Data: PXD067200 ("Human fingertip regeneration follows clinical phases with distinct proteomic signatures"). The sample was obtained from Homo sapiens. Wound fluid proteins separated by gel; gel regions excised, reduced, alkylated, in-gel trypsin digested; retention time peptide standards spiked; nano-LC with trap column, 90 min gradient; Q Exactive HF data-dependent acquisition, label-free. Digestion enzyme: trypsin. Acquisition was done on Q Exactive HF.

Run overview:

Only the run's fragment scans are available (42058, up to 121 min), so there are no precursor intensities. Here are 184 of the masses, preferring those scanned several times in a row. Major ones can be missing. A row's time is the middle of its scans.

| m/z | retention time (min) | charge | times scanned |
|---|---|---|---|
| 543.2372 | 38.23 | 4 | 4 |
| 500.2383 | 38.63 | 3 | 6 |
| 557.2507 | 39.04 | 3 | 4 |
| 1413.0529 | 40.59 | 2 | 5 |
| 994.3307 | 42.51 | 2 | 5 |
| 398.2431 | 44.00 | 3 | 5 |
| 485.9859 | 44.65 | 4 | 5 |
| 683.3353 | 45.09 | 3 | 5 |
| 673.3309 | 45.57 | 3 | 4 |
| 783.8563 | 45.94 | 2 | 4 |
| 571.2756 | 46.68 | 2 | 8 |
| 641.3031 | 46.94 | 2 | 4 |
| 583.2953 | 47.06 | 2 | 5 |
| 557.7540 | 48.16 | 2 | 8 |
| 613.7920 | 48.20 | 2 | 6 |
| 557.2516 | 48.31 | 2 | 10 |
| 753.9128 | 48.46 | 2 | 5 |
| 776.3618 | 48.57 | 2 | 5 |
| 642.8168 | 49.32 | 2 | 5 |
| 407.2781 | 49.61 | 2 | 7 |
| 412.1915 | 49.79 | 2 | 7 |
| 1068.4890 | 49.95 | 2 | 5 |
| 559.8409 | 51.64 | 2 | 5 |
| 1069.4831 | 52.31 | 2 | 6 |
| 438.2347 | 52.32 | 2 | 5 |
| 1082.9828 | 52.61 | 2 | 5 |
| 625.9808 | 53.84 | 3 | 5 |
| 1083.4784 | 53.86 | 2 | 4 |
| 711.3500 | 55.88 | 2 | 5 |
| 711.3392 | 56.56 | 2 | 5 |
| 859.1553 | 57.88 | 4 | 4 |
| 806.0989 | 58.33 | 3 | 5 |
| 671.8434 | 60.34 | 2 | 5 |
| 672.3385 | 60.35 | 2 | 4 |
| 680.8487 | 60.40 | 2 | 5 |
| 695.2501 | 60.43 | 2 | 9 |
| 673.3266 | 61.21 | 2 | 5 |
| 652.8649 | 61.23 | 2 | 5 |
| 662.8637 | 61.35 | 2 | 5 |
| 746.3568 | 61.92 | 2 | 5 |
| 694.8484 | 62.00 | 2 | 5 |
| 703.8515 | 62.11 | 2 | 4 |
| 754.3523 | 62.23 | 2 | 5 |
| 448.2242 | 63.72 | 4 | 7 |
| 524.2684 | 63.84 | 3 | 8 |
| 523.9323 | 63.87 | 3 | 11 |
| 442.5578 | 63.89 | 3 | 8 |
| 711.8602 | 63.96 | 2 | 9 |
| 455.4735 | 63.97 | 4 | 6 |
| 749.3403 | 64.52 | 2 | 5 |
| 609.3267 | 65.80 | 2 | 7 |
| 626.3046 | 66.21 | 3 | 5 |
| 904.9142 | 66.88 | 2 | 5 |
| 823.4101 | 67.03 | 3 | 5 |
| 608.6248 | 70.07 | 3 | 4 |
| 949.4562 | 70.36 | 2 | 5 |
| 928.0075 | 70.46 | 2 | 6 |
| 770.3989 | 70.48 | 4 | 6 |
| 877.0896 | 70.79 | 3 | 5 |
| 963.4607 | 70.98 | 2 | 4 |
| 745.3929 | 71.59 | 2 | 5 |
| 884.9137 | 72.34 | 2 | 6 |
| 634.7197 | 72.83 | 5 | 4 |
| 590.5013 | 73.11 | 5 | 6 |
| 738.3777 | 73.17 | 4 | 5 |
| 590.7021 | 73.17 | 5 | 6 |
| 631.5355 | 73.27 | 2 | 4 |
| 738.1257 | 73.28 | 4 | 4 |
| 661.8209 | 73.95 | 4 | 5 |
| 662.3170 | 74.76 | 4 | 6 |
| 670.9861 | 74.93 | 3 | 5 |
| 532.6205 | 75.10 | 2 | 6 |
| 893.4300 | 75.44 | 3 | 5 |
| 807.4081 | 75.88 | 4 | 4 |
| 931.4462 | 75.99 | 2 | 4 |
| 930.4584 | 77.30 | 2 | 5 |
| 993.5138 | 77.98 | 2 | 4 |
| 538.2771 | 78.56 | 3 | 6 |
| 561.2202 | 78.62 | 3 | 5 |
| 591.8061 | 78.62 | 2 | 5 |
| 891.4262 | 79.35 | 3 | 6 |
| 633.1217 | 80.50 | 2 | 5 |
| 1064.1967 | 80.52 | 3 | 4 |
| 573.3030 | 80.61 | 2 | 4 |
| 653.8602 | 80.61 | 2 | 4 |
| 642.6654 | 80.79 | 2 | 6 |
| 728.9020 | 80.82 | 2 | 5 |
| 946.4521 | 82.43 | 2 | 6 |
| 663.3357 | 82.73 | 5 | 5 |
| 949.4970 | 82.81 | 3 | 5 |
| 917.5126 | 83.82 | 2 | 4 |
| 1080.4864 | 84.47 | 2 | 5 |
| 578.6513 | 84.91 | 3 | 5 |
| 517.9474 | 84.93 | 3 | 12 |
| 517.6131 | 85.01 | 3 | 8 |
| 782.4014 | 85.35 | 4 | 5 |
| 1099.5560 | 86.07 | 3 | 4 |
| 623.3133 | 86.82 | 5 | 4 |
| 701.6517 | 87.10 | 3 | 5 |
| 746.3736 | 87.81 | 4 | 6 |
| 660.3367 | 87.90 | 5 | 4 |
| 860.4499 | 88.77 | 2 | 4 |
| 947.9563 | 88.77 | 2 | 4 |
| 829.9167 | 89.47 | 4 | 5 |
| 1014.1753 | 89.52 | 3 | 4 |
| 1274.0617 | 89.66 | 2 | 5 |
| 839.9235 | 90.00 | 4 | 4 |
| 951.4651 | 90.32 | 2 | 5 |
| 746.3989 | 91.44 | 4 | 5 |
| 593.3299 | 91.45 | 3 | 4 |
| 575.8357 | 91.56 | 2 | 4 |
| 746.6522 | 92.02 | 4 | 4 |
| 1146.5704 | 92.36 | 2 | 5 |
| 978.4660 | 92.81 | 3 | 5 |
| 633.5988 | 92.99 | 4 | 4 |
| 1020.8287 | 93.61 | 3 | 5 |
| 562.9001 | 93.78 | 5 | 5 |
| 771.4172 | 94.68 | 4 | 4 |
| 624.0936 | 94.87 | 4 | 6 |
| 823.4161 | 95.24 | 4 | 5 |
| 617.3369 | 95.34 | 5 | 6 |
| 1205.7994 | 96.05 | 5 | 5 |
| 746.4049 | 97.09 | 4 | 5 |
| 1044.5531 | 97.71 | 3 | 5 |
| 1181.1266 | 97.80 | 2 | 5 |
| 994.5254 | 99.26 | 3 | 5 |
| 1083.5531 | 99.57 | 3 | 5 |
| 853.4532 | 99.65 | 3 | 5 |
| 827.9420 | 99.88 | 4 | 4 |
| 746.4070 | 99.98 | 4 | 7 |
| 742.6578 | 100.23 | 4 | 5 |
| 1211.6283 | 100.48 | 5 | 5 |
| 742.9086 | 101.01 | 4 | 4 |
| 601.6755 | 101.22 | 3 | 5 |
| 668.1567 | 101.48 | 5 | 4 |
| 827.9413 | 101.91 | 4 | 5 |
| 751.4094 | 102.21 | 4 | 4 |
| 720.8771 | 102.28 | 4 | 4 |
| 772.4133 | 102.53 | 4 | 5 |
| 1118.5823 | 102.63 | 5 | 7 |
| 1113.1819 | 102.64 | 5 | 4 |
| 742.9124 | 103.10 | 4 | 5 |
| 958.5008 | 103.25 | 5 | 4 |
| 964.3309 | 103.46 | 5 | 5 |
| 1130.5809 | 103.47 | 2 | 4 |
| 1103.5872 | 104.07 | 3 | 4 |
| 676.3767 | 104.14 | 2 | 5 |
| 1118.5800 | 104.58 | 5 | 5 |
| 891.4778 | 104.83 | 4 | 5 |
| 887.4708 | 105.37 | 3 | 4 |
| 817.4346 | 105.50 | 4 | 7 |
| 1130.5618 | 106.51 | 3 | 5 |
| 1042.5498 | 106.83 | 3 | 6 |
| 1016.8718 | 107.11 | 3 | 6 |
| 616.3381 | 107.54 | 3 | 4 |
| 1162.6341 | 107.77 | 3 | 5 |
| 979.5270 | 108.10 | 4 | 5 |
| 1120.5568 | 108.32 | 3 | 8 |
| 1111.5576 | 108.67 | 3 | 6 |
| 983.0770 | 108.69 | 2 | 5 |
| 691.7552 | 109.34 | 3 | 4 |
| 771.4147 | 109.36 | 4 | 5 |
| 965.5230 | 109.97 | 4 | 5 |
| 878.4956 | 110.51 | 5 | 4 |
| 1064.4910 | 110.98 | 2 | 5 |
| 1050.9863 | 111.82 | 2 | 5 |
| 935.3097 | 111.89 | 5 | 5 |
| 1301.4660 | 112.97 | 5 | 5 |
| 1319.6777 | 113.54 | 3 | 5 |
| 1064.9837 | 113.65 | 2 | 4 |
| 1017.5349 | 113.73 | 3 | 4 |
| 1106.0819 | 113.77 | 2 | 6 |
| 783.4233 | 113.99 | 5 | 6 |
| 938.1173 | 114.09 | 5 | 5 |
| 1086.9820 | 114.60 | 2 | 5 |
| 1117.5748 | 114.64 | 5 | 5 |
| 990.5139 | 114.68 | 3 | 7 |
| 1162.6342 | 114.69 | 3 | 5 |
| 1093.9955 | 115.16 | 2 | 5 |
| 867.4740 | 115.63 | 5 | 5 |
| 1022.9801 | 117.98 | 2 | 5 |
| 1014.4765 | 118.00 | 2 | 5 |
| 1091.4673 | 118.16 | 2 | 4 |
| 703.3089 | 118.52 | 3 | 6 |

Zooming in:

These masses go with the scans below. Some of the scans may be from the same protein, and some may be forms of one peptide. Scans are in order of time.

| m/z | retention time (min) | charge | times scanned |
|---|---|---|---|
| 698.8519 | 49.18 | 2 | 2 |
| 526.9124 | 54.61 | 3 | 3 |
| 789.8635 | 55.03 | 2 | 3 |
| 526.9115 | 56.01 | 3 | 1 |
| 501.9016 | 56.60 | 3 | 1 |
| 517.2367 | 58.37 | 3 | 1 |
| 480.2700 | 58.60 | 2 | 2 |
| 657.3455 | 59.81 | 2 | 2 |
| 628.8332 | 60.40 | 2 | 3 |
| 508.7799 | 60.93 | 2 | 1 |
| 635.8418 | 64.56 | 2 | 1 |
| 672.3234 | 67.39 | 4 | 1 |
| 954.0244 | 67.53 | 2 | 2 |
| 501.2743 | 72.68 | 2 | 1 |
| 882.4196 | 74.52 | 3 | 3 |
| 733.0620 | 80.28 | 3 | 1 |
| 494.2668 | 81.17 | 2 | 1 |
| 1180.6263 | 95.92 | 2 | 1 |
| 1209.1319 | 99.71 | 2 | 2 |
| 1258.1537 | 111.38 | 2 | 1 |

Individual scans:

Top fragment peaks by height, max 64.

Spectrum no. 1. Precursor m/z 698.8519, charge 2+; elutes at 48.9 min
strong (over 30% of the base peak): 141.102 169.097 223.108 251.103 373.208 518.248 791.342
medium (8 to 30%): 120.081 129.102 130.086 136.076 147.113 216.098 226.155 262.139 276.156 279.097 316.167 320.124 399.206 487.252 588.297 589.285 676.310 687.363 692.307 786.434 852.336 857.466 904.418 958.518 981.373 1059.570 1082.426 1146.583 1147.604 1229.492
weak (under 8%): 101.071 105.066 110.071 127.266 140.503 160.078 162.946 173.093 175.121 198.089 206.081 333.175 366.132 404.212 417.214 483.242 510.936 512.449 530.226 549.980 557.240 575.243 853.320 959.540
Fragment matches: 276.156: y(2), 373.208: y(3), 487.252: y(4), 588.297: y(5), 687.363: y(6), 786.434: y(7), 857.466: y(8), 958.518: y(9), 1059.570: y(10), 1146.583: y(11), 251.103: b(2), 320.124: b(3)-H2O, 223.108: a(2), 136.076: immonium Y
Interpretation: SYSTTAVVTNPKE
Match probability: 99%

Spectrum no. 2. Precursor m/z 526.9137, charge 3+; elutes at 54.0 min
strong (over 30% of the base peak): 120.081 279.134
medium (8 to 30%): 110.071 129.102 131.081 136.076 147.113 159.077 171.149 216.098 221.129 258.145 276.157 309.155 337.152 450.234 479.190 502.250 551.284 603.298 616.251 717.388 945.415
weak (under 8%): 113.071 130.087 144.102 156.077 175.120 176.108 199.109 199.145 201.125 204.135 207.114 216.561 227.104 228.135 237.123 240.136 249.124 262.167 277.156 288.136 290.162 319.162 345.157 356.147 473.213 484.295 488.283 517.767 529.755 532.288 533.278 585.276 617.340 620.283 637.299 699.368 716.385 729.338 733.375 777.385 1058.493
Fragment matches: 147.113: y(1), 319.162: y(2), 479.190: y(3), 616.251: y(4), 729.338: y(5), 945.415: y(7), 473.213: y(7)++, 1058.493: y(8), 529.755: y(8)++, 637.299: y(10)++, 159.077: b(2), 129.102: y(1)-H2O, 130.087: y(1)-NH3, 585.276: y(9)-NH3++, 288.136: b(3)-H2O, 131.081: a(2), 110.071: immonium H, 120.081: immonium F
Interpretation: GTFSQLSELHC[Carbamidomethyl]D[Carbamidomethyl]K
Match probability: 75%

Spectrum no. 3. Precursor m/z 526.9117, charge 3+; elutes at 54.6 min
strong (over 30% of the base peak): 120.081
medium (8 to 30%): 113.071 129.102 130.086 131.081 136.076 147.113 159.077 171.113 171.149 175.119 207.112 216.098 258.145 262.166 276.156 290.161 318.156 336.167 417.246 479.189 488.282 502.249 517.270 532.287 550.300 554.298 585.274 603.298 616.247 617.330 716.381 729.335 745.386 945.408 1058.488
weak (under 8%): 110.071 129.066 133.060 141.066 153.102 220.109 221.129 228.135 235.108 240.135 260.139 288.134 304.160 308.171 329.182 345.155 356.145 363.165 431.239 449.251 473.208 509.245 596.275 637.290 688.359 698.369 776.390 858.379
Fragment matches: 147.113: y(1), 479.189: y(3), 616.247: y(4), 729.335: y(5), 858.379: y(6), 945.408: y(7), 473.208: y(7)++, 1058.488: y(8), 637.290: y(10)++, 159.077: b(2), 129.102: y(1)-H2O, 130.086: y(1)-NH3, 585.274: y(9)-NH3++, 141.066: b(2)-H2O, 288.134: b(3)-H2O, 131.081: a(2), 329.182: SQL internal, 345.155: FSQ-H2O internal, 363.165: FSQ internal, 110.071: immonium H, 120.081: immonium F
Interpretation: GTFSQLSELHC[Carbamidomethyl]D[Carbamidomethyl]K
Match probability: 65%
Not ruled out: GTFSQLSELH[Carbamidomethyl]C[Carbamidomethyl]DK (10%)
Localization is not certain.

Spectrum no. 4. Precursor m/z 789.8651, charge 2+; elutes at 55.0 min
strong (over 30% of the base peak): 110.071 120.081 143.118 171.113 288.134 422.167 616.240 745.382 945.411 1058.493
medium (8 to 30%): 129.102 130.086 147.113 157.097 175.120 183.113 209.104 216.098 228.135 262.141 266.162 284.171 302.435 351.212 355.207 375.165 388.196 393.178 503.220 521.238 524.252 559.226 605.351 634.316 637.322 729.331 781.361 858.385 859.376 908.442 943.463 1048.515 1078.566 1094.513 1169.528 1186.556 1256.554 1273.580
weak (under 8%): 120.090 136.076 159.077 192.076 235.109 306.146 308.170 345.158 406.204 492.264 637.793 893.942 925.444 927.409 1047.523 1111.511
Fragment matches: 147.113: y(1), 262.141: y(2), 422.167: y(3), 616.240: y(4), 729.331: y(5), 858.385: y(6), 945.411: y(7), 1058.493: y(8), 1186.556: y(9), 1273.580: y(10), 159.077: b(2), 306.146: b(3), 393.178: b(4), 521.238: b(5), 634.316: b(6), 129.102: y(1)-H2O, 130.086: y(1)-NH3, 927.409: y(7)-H2O, 1169.528: y(9)-NH3, 1256.554: y(10)-NH3, 288.134: b(3)-H2O, 375.165: b(4)-H2O, 503.220: b(5)-H2O, 781.361: p-NH3++, 216.098: SQ internal, 235.109: FS internal, 308.170: LH[Carbamidomethyl] internal, 110.071: immonium H, 120.081: immonium F
Interpretation: GTFSQLSELH[Carbamidomethyl]C[Carbamidomethyl]DK
Match probability: 75%

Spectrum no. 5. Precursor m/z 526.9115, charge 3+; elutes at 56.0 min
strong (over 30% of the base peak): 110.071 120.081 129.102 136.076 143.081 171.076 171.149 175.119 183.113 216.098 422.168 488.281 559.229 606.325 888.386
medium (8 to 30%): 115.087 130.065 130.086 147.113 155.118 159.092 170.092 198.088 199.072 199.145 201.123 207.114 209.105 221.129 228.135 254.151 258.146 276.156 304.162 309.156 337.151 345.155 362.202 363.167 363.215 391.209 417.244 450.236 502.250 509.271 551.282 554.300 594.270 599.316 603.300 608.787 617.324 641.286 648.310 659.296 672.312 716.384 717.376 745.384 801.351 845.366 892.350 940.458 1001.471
Fragment matches: 147.113: y(1), 422.168: y(3), 559.229: y(4), 672.312: y(5), 801.351: y(6), 888.386: y(7), 1001.471: y(8), 608.787: y(10)++, 216.098: b(2), 363.167: b(3), 659.296: b(11)++, 129.102: y(1)-H2O, 130.086: y(1)-NH3, 198.088: b(2)-H2O, 345.155: b(3)-H2O, 110.071: immonium H, 120.081: immonium F
Interpretation: [Carbamidomethyl]-GTFSQLSELHC[Carbamidomethyl]DK
Match probability: 70%

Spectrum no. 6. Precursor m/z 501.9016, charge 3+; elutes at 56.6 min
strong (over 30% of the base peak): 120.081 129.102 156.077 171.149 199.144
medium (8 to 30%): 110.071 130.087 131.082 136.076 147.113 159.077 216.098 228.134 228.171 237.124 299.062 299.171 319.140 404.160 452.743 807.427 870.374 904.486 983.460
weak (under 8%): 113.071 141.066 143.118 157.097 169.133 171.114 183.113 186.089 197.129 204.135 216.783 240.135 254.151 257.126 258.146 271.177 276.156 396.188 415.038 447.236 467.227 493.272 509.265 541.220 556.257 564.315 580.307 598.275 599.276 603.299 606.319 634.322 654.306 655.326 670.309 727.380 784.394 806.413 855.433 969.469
Fragment matches: 147.113: y(1), 404.160: y(3), 541.220: y(4), 654.306: y(5), 870.374: y(7), 983.460: y(8), 556.257: y(9)++, 159.077: b(2), 634.322: b(6), 129.102: y(1)-H2O, 130.087: y(1)-NH3, 319.140: y(5)-NH3++, 141.066: b(2)-H2O, 131.082: a(2), 467.227: SELH internal, 110.071: immonium H, 120.081: immonium F
Interpretation: GTFSQLSELHC[Carbamidomethyl]D[Dehydrated]K
Match probability: 90%

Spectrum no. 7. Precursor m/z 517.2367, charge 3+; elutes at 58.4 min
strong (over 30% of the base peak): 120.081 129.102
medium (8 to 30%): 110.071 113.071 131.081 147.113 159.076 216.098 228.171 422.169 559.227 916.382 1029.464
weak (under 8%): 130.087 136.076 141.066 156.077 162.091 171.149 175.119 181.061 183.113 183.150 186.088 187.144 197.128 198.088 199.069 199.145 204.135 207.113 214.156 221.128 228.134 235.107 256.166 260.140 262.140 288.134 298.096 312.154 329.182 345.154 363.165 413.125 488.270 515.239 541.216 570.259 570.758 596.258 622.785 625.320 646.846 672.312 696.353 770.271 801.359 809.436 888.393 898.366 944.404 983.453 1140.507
Against scan 6, the neutral mass is about 46.01 Da heavier. Recurring here: that scan's b(2) and y(1). Moved by the same mass: that scan's y(7) to 916.382, y(8) to 1029.464.
Fragment matches: 147.113: y(1), 262.140: y(2), 422.169: y(3), 559.227: y(4), 672.312: y(5), 801.359: y(6), 916.382: y(7), 1029.464: y(8), 515.239: y(8)++, 622.785: y(10)++, 159.076: b(2), 129.102: y(1)-H2O, 130.087: y(1)-NH3, 541.216: y(4)-H2O, 898.366: y(7)-H2O, 1140.507: y(9)-NH3, 570.259: y(9)-H2O++, 570.758: y(9)-NH3++, 141.066: b(2)-H2O, 288.134: b(3)-H2O, 131.081: a(2), 198.088: SQ-H2O internal, 207.113: FS-CO internal, 216.098: SQ internal, 235.107: FS internal, 298.096: HC[Carbamidomethyl] internal, 329.182: SQL internal, 345.154: FSQ-H2O internal, 363.165: FSQ internal, 413.125: HC[Carbamidomethyl]D internal, 110.071: immonium H, 120.081: immonium F
Interpretation: GTFSQLS[Formyl]ELHC[Carbamidomethyl]DK
Match probability: 90%

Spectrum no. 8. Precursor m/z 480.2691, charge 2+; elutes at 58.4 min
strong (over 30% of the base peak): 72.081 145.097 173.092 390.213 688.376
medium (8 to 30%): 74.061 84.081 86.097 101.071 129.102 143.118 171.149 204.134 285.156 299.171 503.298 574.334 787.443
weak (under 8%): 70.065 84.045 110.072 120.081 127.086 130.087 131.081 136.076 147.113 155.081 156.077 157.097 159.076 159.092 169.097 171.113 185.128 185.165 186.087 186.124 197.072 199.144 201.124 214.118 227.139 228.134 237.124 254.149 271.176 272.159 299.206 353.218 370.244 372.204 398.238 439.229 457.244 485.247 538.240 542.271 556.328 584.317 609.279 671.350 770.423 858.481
Fragment matches: 147.113: y(1), 204.134: y(2), 390.213: y(3), 503.298: y(4), 574.334: y(5), 688.376: y(6), 787.443: y(7), 858.481: y(8), 173.092: b(2), 272.159: b(3), 457.244: b(5), 129.102: y(1)-H2O, 130.087: y(1)-NH3, 186.124: y(2)-H2O, 372.204: y(3)-H2O, 671.350: y(6)-NH3, 770.423: y(7)-NH3, 155.081: b(2)-H2O, 254.149: b(3)-H2O, 439.229: b(5)-H2O, 74.061: a(1), 145.097: a(2), 143.118: AV-CO internal, 171.113: AV internal, 185.128: AL internal, 186.087: NA internal, 214.118: VN internal, 285.156: AVN internal, 299.171: NAL internal, 398.238: VNAL internal, 485.247: NALW internal, 72.081: immonium V, 84.081: immonium K-NH3, 86.097: immonium L/I, 159.092: immonium W
Interpretation: TAVNALWGK
Match probability: 99%

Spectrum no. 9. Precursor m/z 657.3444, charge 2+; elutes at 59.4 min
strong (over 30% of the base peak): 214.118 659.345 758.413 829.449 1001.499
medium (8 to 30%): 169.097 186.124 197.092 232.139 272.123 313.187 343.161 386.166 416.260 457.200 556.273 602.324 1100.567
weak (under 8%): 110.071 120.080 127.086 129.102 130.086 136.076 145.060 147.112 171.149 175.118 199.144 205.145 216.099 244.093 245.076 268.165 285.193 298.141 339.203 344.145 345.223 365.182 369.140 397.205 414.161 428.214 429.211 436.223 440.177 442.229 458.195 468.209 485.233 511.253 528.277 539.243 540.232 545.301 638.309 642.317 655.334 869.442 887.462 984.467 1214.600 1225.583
Fragment matches: 175.118: y(1), 232.139: y(2), 345.223: y(3), 416.260: y(4), 545.301: y(5), 602.324: y(6), 659.345: y(7), 758.413: y(8), 829.449: y(9), 1001.499: y(10), 1100.567: y(11), 1214.600: y(12), 214.118: b(2), 313.187: b(3), 485.233: b(4), 556.273: b(5), 655.334: b(6), 528.277: y(5)-NH3, 642.317: y(7)-NH3, 984.467: y(10)-NH3, 197.092: b(2)-NH3, 468.209: b(4)-NH3, 539.243: b(5)-NH3, 638.309: b(6)-NH3, 186.124: a(2), 285.193: a(3), 216.099: D[Carbamidomethyl]A-CO internal, 244.093: D[Carbamidomethyl]A internal, 272.123: VD[Carbamidomethyl] internal, 343.161: VD[Carbamidomethyl]A internal, 386.166: NVD[Carbamidomethyl] internal, 442.229: VD[Carbamidomethyl]AV internal, 457.200: NVD[Carbamidomethyl]A internal
Interpretation: VNVD[Carbamidomethyl]AVGGEALGR
Match probability: 90%

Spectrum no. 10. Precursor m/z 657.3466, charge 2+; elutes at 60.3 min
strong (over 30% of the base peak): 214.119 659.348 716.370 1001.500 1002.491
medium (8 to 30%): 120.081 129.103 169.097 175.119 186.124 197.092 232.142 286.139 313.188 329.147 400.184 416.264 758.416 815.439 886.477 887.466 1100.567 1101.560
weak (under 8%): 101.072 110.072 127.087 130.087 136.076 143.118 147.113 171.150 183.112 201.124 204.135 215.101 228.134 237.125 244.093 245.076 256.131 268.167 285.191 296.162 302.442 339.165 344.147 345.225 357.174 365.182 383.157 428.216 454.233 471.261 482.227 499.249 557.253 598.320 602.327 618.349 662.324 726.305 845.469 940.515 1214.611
Same precursor as scan 9. A modification may sit on another residue here, which would move the fragments between the two sites. The peaks in common include that scan's b(3), y(1), y(2), y(3), y(4), y(10), y(11) and y(12).
Fragment matches: 175.119: y(1), 232.142: y(2), 345.225: y(3), 416.264: y(4), 602.327: y(5), 659.348: y(6), 716.370: y(7), 815.439: y(8), 886.477: y(9), 1001.500: y(10), 1100.567: y(11), 1214.611: y(12), 214.119: b(2), 313.188: b(3), 428.216: b(4), 499.249: b(5), 598.320: b(6), 197.092: b(2)-NH3, 296.162: b(3)-NH3, 482.227: b(5)-NH3, 186.124: a(2), 285.191: a(3), 471.261: a(5), 215.101: VD internal, 228.134: AVG internal, 244.093: GE[Carbamidomethyl] internal, 286.139: VDA internal, 329.147: NVD internal, 400.184: NVDA internal
Interpretation: VNVDAVGGE[Carbamidomethyl]ALGR
Match probability: 90%

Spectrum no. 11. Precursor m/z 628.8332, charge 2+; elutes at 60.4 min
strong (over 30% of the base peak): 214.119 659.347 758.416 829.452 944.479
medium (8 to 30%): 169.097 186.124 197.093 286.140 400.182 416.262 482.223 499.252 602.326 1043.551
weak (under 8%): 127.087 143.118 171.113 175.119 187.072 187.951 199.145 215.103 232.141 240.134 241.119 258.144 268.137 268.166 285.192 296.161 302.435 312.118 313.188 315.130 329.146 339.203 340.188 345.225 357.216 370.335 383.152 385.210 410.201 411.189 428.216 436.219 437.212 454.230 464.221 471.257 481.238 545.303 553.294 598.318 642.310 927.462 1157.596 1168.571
Relative to scan 9, this peptide measures about 57.02 Da lighter. The peaks in common include that scan's y(2), y(3), y(4), y(5), y(6), y(7), y(8) and y(9). Moved by the same mass: scan 9's b(4) to 428.216, b(5) to 499.252, b(6) to 598.318, y(10) to 944.479, y(11) to 1043.551.
Fragment matches: 175.119: y(1), 232.141: y(2), 345.225: y(3), 416.262: y(4), 545.303: y(5), 602.326: y(6), 659.347: y(7), 758.416: y(8), 829.452: y(9), 944.479: y(10), 1043.551: y(11), 1157.596: y(12), 214.119: b(2), 313.188: b(3), 428.216: b(4), 499.252: b(5), 598.318: b(6), 927.462: y(10)-NH3, 197.093: b(2)-NH3, 296.161: b(3)-NH3, 410.201: b(4)-H2O, 411.189: b(4)-NH3, 481.238: b(5)-H2O, 482.223: b(5)-NH3, 186.124: a(2), 285.192: a(3), 471.257: a(5), 143.118: AV-CO internal, 171.113: AV internal, 187.072: DA internal, 215.103: VD internal, 286.140: VDA internal, 315.130: GGEA internal, 329.146: NVD internal, 385.210: VDAV internal, 400.182: NVDA internal
Interpretation: VNVDAVGGEALGR
Match probability: 99%

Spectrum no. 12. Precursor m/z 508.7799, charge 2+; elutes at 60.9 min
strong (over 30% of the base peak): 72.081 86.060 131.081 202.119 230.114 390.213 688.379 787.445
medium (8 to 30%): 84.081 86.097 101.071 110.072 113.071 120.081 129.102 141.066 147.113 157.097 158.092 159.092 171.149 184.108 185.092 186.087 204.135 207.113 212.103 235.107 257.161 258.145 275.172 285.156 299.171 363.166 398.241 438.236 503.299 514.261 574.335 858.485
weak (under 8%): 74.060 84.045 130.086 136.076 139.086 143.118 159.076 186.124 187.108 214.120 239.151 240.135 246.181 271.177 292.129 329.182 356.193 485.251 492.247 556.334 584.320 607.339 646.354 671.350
Relative to scan 8, this peptide measures about 57.02 Da heavier. The peaks in common include scan 8's y(1), y(2), y(3), y(4), y(5), y(6), y(7) and y(8). Moved by the same mass: that scan's b(2) to 230.114, b(3) to 329.182, b(5) to 514.261.
Fragment matches: 147.113: y(1), 204.135: y(2), 390.213: y(3), 503.299: y(4), 574.335: y(5), 688.379: y(6), 787.445: y(7), 858.485: y(8), 159.076: b(1), 230.114: b(2), 329.182: b(3), 514.261: b(5), 129.102: y(1)-H2O, 130.086: y(1)-NH3, 186.124: y(2)-H2O, 187.108: y(2)-NH3, 671.350: y(6)-NH3, 212.103: b(2)-H2O, 131.081: a(1), 202.119: a(2), 158.092: NA-CO internal, 186.087: NA internal, 214.120: VN internal, 285.156: AVN internal, 299.171: NAL internal, 356.193: AVNA internal, 398.241: VNAL internal, 485.251: NALW internal, 72.081: immonium V, 74.060: immonium T, 84.081: immonium K-NH3, 86.097: immonium L/I, 159.092: immonium W
Interpretation: [Carbamidomethyl]-TAVNALWGK
Match probability: 85%

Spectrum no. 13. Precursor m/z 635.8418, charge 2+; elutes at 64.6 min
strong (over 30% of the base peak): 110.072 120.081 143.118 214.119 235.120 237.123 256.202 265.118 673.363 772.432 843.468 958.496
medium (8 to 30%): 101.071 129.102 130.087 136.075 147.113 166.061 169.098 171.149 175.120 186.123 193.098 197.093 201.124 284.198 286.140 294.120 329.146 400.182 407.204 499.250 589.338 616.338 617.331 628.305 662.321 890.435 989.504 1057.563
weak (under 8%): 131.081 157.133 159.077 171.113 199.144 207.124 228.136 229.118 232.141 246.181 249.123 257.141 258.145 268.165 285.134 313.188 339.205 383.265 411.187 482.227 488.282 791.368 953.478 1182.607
Against scan 11, this peptide measures about 14.02 Da heavier. The peaks in common include scan 11's b(2), b(3), b(5), y(1) and y(2). Moved by the same mass: scan 11's y(6) to 616.338, y(7) to 673.363, y(8) to 772.432, y(9) to 843.468, y(10) to 958.496.
Fragment matches: 175.120: y(1), 232.141: y(2), 616.338: y(6), 673.363: y(7), 772.432: y(8), 843.468: y(9), 958.496: y(10), 1057.563: y(11), 214.119: b(2), 313.188: b(3), 499.250: b(5), 197.093: b(2)-NH3, 411.187: b(4)-NH3, 482.227: b(5)-NH3, 186.123: a(2), 228.136: AVG internal, 286.140: VDA internal, 329.146: NVD internal, 400.182: NVDA internal
Interpretation: VNVDAVGGE[Methyl]ALGR
Match probability: 85%

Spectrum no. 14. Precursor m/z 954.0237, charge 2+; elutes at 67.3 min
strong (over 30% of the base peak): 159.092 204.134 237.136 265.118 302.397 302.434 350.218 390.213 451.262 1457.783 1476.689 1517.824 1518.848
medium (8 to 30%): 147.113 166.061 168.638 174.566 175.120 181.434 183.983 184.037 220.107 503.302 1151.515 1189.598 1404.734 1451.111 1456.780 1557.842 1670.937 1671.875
Fragment matches: 147.113: y(1), 204.134: y(2), 390.213: y(3), 503.302: y(4), 1456.780: y(13), 1557.842: y(14), 1670.937: y(15), 237.136: b(2), 350.218: b(3), 451.262: b(4), 1404.734: b(13), 1517.824: b(14), 159.092: immonium W, 1457.783: y(13) iso1
Interpretation: VHLTPEE[Methyl]KTAVNALWGK
Match probability: 15%
Not ruled out: VHLTPE[Methyl]EKTAVNALWGK (15%)
Localization is not certain.

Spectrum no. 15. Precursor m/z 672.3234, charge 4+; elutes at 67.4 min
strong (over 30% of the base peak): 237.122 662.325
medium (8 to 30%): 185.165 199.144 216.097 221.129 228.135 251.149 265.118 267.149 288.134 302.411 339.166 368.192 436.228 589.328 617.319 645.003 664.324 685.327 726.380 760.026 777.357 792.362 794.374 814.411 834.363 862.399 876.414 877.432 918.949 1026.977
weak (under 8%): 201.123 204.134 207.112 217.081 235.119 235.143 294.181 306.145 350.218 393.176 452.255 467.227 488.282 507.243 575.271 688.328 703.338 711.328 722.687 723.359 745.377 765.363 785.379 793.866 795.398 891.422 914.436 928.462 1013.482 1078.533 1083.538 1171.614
Fragment matches: 436.228: y(3), 662.325: y(5), 777.357: y(6), 876.414: y(7), 1013.482: y(8), 507.243: y(8)++, 765.363: y(12)++, 862.399: y(13)++, 575.271: y(13)+++, 918.949: y(14)++, 1026.977: y(16)++, 1083.538: y(17)++, 722.687: y(17)+++, 794.374: y(19)+++, 306.145: b(3), 393.176: b(4), 288.134: b(3)-H2O, 703.338: b(7)-H2O, 350.218: LHV internal
Interpretation: GTFSQLSELH[Carbamidomethyl]C[Carbamidomethyl]DKLHVDPENFR
Match probability: 40%
Not ruled out: GTFSQLSELHC[Carbamidomethyl]DK[Carbamidomethyl]LHVDPENFR (20%); GTFSQLSELHC[Carbamidomethyl]D[Carbamidomethyl]KLHVDPENFR (10%)
Localization is not certain.

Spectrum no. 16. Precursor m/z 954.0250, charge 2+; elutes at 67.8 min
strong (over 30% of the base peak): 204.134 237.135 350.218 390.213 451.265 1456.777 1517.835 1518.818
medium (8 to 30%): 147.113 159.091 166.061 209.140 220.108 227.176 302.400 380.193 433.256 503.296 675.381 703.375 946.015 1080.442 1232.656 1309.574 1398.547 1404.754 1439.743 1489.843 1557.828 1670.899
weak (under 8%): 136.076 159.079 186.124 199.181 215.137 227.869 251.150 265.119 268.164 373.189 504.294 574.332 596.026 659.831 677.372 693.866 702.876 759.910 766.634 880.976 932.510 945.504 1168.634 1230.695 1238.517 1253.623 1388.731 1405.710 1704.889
Against scan 12, the neutral mass is about 890.49 Da heavier. The peaks in common include that scan's y(1), y(2), y(3), y(4) and y(5). Moved by the same mass: scan 12's b(5) to 1404.754 (b(13) here).
Fragment matches: 147.113: y(1), 204.134: y(2), 390.213: y(3), 503.296: y(4), 574.332: y(5), 1230.695: y(11), 1456.777: y(13), 1557.828: y(14), 1670.899: y(15), 237.135: b(2), 350.218: b(3), 451.265: b(4), 1404.754: b(13), 702.876: b(13)++, 1517.835: b(14), 880.976: b(16)++, 186.124: y(2)-H2O, 373.189: y(3)-NH3, 1439.743: y(13)-NH3, 433.256: b(4)-H2O, 693.866: b(13)-H2O++, 209.140: a(2), 1489.843: a(14), 945.504: p-NH3++, 215.137: LT internal, 251.150: HL internal, 159.091: immonium W, 703.375: b(13)++ iso1
Interpretation: VHLTPEE[Methyl]KTAVNALWGK
Match probability: 65%
Not ruled out: VHLTPEEK[Methyl]TAVNALWGK (15%); VHLTPE[Methyl]EKTAVNALWGK (5%)
Localization is not certain.

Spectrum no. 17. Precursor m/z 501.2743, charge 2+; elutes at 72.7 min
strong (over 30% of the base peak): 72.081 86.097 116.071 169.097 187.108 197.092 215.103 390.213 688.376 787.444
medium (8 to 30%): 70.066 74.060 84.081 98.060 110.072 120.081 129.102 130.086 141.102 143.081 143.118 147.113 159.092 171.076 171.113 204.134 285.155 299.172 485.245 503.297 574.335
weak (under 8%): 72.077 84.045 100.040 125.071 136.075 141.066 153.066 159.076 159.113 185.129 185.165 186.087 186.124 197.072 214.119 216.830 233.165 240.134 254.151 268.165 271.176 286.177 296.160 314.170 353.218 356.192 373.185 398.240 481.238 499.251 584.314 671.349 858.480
Relative to scan 12, this peptide measures about 15.01 Da lighter. Recurring here: that scan's y(1), y(2), y(3), y(4), y(5), y(6), y(7) and y(8). Shifted by that mass: scan 12's b(2) to 215.103, b(3) to 314.170, b(5) to 499.251.
Fragment matches: 147.113: y(1), 204.134: y(2), 390.213: y(3), 503.297: y(4), 574.335: y(5), 688.376: y(6), 787.444: y(7), 858.480: y(8), 215.103: b(2), 314.170: b(3), 499.251: b(5), 129.102: y(1)-H2O, 130.086: y(1)-NH3, 186.124: y(2)-H2O, 373.185: y(3)-NH3, 671.349: y(6)-NH3, 197.092: b(2)-H2O, 296.160: b(3)-H2O, 481.238: b(5)-H2O, 116.071: a(1), 187.108: a(2), 286.177: a(3), 143.118: AV-CO internal, 171.113: AV internal, 185.129: AL internal, 186.087: NA internal, 214.119: VN internal, 285.155: AVN internal, 299.172: NAL internal, 356.192: AVNA internal, 398.240: VNAL internal, 72.081: immonium V, 74.060: immonium T, 84.081: immonium K-NH3, 86.097: immonium L/I, 159.092: immonium W
Interpretation: [Acetyl]-TAVNALWGK
Match probability: 85%

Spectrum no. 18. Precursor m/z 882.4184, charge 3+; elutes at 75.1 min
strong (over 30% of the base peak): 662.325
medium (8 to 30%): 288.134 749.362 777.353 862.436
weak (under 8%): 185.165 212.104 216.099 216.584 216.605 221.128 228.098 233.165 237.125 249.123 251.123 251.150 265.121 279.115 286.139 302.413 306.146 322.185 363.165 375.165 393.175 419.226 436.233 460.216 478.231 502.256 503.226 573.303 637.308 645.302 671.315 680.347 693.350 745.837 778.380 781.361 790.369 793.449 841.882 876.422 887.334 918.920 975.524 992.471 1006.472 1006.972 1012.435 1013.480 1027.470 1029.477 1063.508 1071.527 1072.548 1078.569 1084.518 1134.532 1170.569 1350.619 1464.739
Fragment matches: 322.185: y(2), 436.233: y(3), 662.325: y(5), 777.353: y(6), 876.422: y(7), 1029.477: y(8), 693.350: y(11)++, 841.882: y(13)++, 1006.472: y(16)++, 1170.569: y(19)++, 306.146: b(3), 393.175: b(4), 992.471: b(17)++, 645.302: y(5)-NH3, 1012.435: y(8)-NH3, 288.134: b(3)-H2O, 375.165: b(4)-H2O, 503.226: b(5)-H2O, 216.099: SQ internal, 221.128: TF-CO internal, 249.123: TF internal, 251.150: LH internal, 363.165: FSQ internal, 1006.972: y(16)++ iso1
Interpretation: GTFSQLSELHC[Carbamidomethyl]DKLH[Oxidation]VDPENFR
Match probability: 50%
Not ruled out: GTFSQLSELH[Oxidation]C[Carbamidomethyl]DKLHVDPENFR (20%)
Localization is not certain.

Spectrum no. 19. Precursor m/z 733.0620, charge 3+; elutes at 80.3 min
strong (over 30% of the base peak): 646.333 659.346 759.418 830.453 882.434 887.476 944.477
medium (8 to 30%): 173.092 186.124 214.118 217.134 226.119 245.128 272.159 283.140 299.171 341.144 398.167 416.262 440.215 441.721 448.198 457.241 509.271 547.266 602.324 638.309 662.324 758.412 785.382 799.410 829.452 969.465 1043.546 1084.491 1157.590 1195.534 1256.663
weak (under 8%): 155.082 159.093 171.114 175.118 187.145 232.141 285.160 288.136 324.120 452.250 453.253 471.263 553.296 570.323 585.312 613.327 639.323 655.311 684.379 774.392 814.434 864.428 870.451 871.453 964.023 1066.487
Compared with scan 10, this peptide measures about 883.49 Da heavier. Recurring here: scan 10's y(1), y(2) and y(4).
Fragment matches: 175.118: y(1), 232.141: y(2), 416.262: y(4), 602.324: y(6), 659.346: y(7), 758.412: y(8), 829.452: y(9), 944.477: y(10), 1043.546: y(11), 1157.590: y(12), 1256.663: y(13), 814.434: y(16)++, 173.092: b(2), 272.159: b(3), 457.241: b(5), 570.323: b(6), 471.263: b(9)++, 155.082: b(2)-H2O, 440.215: b(5)-NH3, 553.296: b(6)-NH3, 214.118: VGG internal, 299.171: NAL internal, 159.093: immonium W
Interpretation: TAVNALWGKVNVDAVGGEALGR
Match probability: 99%
Probably co-isolated: YFHVVIAGPQDSPFEGGTFK (3+), giving 448.198: b(3), 452.250: y(4), 509.271: y(5), 547.266: b(4), 638.309: y(6), 646.333: b(5), 759.418: b(6), 785.382: y(7), 830.453: b(7), 882.434: y(8), 887.476: b(8), 969.465: y(9), 1084.491: y(10)

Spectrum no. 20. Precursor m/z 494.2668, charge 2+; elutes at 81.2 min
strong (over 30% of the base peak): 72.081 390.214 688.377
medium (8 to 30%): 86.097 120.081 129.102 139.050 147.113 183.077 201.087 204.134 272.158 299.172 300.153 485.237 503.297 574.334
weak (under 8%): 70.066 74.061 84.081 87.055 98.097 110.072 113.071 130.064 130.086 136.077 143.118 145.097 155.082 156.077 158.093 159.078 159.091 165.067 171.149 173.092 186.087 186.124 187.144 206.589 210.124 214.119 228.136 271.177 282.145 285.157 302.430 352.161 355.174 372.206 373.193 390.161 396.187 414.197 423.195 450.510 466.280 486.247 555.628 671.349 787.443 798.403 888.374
Compared with scan 8, the neutral mass is about 28.00 Da heavier. Shared peaks include that scan's y(1), y(2), y(3), y(4), y(5), y(6) and y(7). Shifted by that mass: that scan's b(2) to 201.087, b(3) to 300.153, b(5) to 485.237.
Fragment matches: 147.113: y(1), 204.134: y(2), 390.214: y(3), 503.297: y(4), 574.334: y(5), 688.377: y(6), 787.443: y(7), 201.087: b(2), 300.153: b(3), 414.197: b(4), 485.237: b(5), 129.102: y(1)-H2O, 130.086: y(1)-NH3, 186.124: y(2)-H2O, 372.206: y(3)-H2O, 671.349: y(6)-NH3, 183.077: b(2)-H2O, 282.145: b(3)-H2O, 396.187: b(4)-H2O, 173.092: a(2), 272.158: a(3), 158.093: NA-CO internal, 186.087: NA internal, 214.119: VN internal, 285.157: AVN internal, 299.172: NAL internal, 72.081: immonium V, 74.061: immonium T, 84.081: immonium K-NH3, 86.097: immonium L/I, 87.055: immonium N, 159.091: immonium W
Interpretation: [Formyl]-TAVNALWGK
Match probability: 80%
Not ruled out: T[Formyl]AVNALWGK (10%)
Localization is not certain.

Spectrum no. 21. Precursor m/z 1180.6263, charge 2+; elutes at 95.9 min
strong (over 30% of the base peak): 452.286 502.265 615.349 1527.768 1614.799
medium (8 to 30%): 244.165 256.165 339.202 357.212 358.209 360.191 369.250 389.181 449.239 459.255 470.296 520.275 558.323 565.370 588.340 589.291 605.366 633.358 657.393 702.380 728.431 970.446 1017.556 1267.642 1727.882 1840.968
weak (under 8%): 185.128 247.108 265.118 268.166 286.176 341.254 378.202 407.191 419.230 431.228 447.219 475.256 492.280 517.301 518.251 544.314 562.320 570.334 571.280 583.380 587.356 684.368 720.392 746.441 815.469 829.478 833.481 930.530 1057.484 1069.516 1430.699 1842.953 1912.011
Fragment matches: 244.165: y(2), 358.209: y(3), 459.255: y(4), 558.323: y(5), 657.393: y(6), 728.431: y(7), 829.478: y(8), 1017.556: y(10), 1267.642: y(12), 1527.768: y(14), 1614.799: y(15), 1727.882: y(16), 1840.968: y(17), 1912.011: y(18), 265.118: b(2), 378.202: b(3), 449.239: b(4), 520.275: b(5), 633.358: b(6), 746.441: b(7), 833.481: b(8), 930.530: b(9), 247.108: b(2)-H2O, 360.191: b(3)-H2O, 431.228: b(4)-H2O, 502.265: b(5)-H2O, 615.349: b(6)-H2O, 815.469: b(8)-H2O, 492.280: a(5), 605.366: a(6), 185.128: IA internal, 256.165: IAA internal, 268.166: TIA-H2O internal, 286.176: TIA internal, 357.212: TIAA internal, 369.250: IAAL internal
Interpretation: YTIAALLSPYSYSTTAVVTNPK
Match probability: 99%

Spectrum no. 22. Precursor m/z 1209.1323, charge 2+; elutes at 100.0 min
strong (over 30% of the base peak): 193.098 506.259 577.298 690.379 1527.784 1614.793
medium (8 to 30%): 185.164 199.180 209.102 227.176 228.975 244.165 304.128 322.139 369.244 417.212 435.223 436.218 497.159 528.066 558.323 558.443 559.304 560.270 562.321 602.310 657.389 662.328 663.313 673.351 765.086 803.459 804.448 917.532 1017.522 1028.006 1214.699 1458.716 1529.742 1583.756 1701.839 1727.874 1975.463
Fragment matches: 244.165: y(2), 558.323: y(5), 657.389: y(6), 1614.793: y(15), 1727.874: y(16), 322.139: b(2), 435.223: b(3), 506.259: b(4), 577.298: b(5), 690.379: b(6), 803.459: b(7), 304.128: b(2)-H2O, 417.212: b(3)-H2O, 193.098: a(1), 199.180: LL-CO internal, 227.176: LL internal
Interpretation: [Carbamidomethyl]-YTIAALLSPYSYSTTAVVTNPK
Match probability: 35%

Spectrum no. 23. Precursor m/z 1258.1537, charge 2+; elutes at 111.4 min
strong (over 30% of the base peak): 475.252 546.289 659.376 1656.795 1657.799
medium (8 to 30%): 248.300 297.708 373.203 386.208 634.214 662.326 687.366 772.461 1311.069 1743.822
Fragment matches: 373.203: y(3), 687.366: y(6), 1656.795: y(15), 1743.822: y(16), 475.252: b(4), 546.289: b(5), 659.376: b(6), 772.461: b(7), 386.208: b(3)-H2O, 1657.799: y(15) iso1
Interpretation: [Delta:H(2)C(2)]-YTIAALLSPYSYSTTAVVTNPKE
Match probability: 40%

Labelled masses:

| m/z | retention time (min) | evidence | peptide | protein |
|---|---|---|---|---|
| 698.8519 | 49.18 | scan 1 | SYSTTAVVTNPKE | TTR |
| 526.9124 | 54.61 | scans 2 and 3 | GTFSQLSELHC[Carbamidomethyl]D[Carbamidomethyl]K (uncertain) | HBD (or a close relative), if the peptide is right |
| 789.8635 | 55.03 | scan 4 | GTFSQLSELH[Carbamidomethyl]C[Carbamidomethyl]DK (uncertain) | HBD (or a close relative), if the peptide is right |
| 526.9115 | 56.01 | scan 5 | [Carbamidomethyl]-GTFSQLSELHC[Carbamidomethyl]DK (uncertain) | HBD (or a close relative), if the peptide is right |
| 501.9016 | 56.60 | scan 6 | GTFSQLSELHC[Carbamidomethyl]D[Dehydrated]K | HBD (or a close relative) |
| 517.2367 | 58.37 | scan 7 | GTFSQLS[Formyl]ELHC[Carbamidomethyl]DK | HBD (or a close relative) |
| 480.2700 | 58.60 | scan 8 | TAVNALWGK | HBD (or a close relative) |
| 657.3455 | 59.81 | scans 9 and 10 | VNVD[Carbamidomethyl]AVGGEALGR | HBD (or a close relative) |
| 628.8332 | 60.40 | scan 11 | VNVDAVGGEALGR | HBD (or a close relative) |
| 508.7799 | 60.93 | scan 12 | [Carbamidomethyl]-TAVNALWGK | HBD (or a close relative) |
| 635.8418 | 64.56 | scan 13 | VNVDAVGGE[Methyl]ALGR | HBD (or a close relative) |
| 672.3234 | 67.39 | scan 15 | GTFSQLSELH[Carbamidomethyl]C[Carbamidomethyl]DKLHVDPENFR (only a guess) | HBD (or a close relative), if the peptide is right |
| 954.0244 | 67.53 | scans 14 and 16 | VHLTPEE[Methyl]KTAVNALWGK (site uncertain) | HBD (or a close relative) |
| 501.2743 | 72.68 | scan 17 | [Acetyl]-TAVNALWGK | HBD (or a close relative) |
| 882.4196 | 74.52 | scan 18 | GTFSQLSELHC[Carbamidomethyl]DKLH[Oxidation]VDPENFR (uncertain) | HBD (or a close relative), if the peptide is right |
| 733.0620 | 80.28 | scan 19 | TAVNALWGKVNVDAVGGEALGR | HBD (or a close relative) |
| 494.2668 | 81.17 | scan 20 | [Formyl]-TAVNALWGK (site uncertain) | HBD (or a close relative) |
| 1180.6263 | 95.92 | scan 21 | YTIAALLSPYSYSTTAVVTNPK | TTR |
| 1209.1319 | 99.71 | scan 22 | [Carbamidomethyl]-YTIAALLSPYSYSTTAVVTNPK (only a guess) | TTR, if the peptide is right |
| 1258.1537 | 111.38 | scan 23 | [Delta:H(2)C(2)]-YTIAALLSPYSYSTTAVVTNPKE (only a guess) | TTR, if the peptide is right |

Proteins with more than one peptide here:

- Scans 1 and 21: 2 peptides of Transthyretin (TTR, P02766). These scans cover residues 125-147 of its 147 residues. Scans 22 and 23 may belong here too.
- Scans 6, 7, 8, 9, 10, 11, 12, 13, 16, 17, 19 and 20: 5 peptides of Hemoglobin subunit delta (HBD, P02042). These scans cover residues 2-31 and 84-96 of its 147 residues. Scans 2, 3, 4, 5, 14, 15 and 18 may belong here too.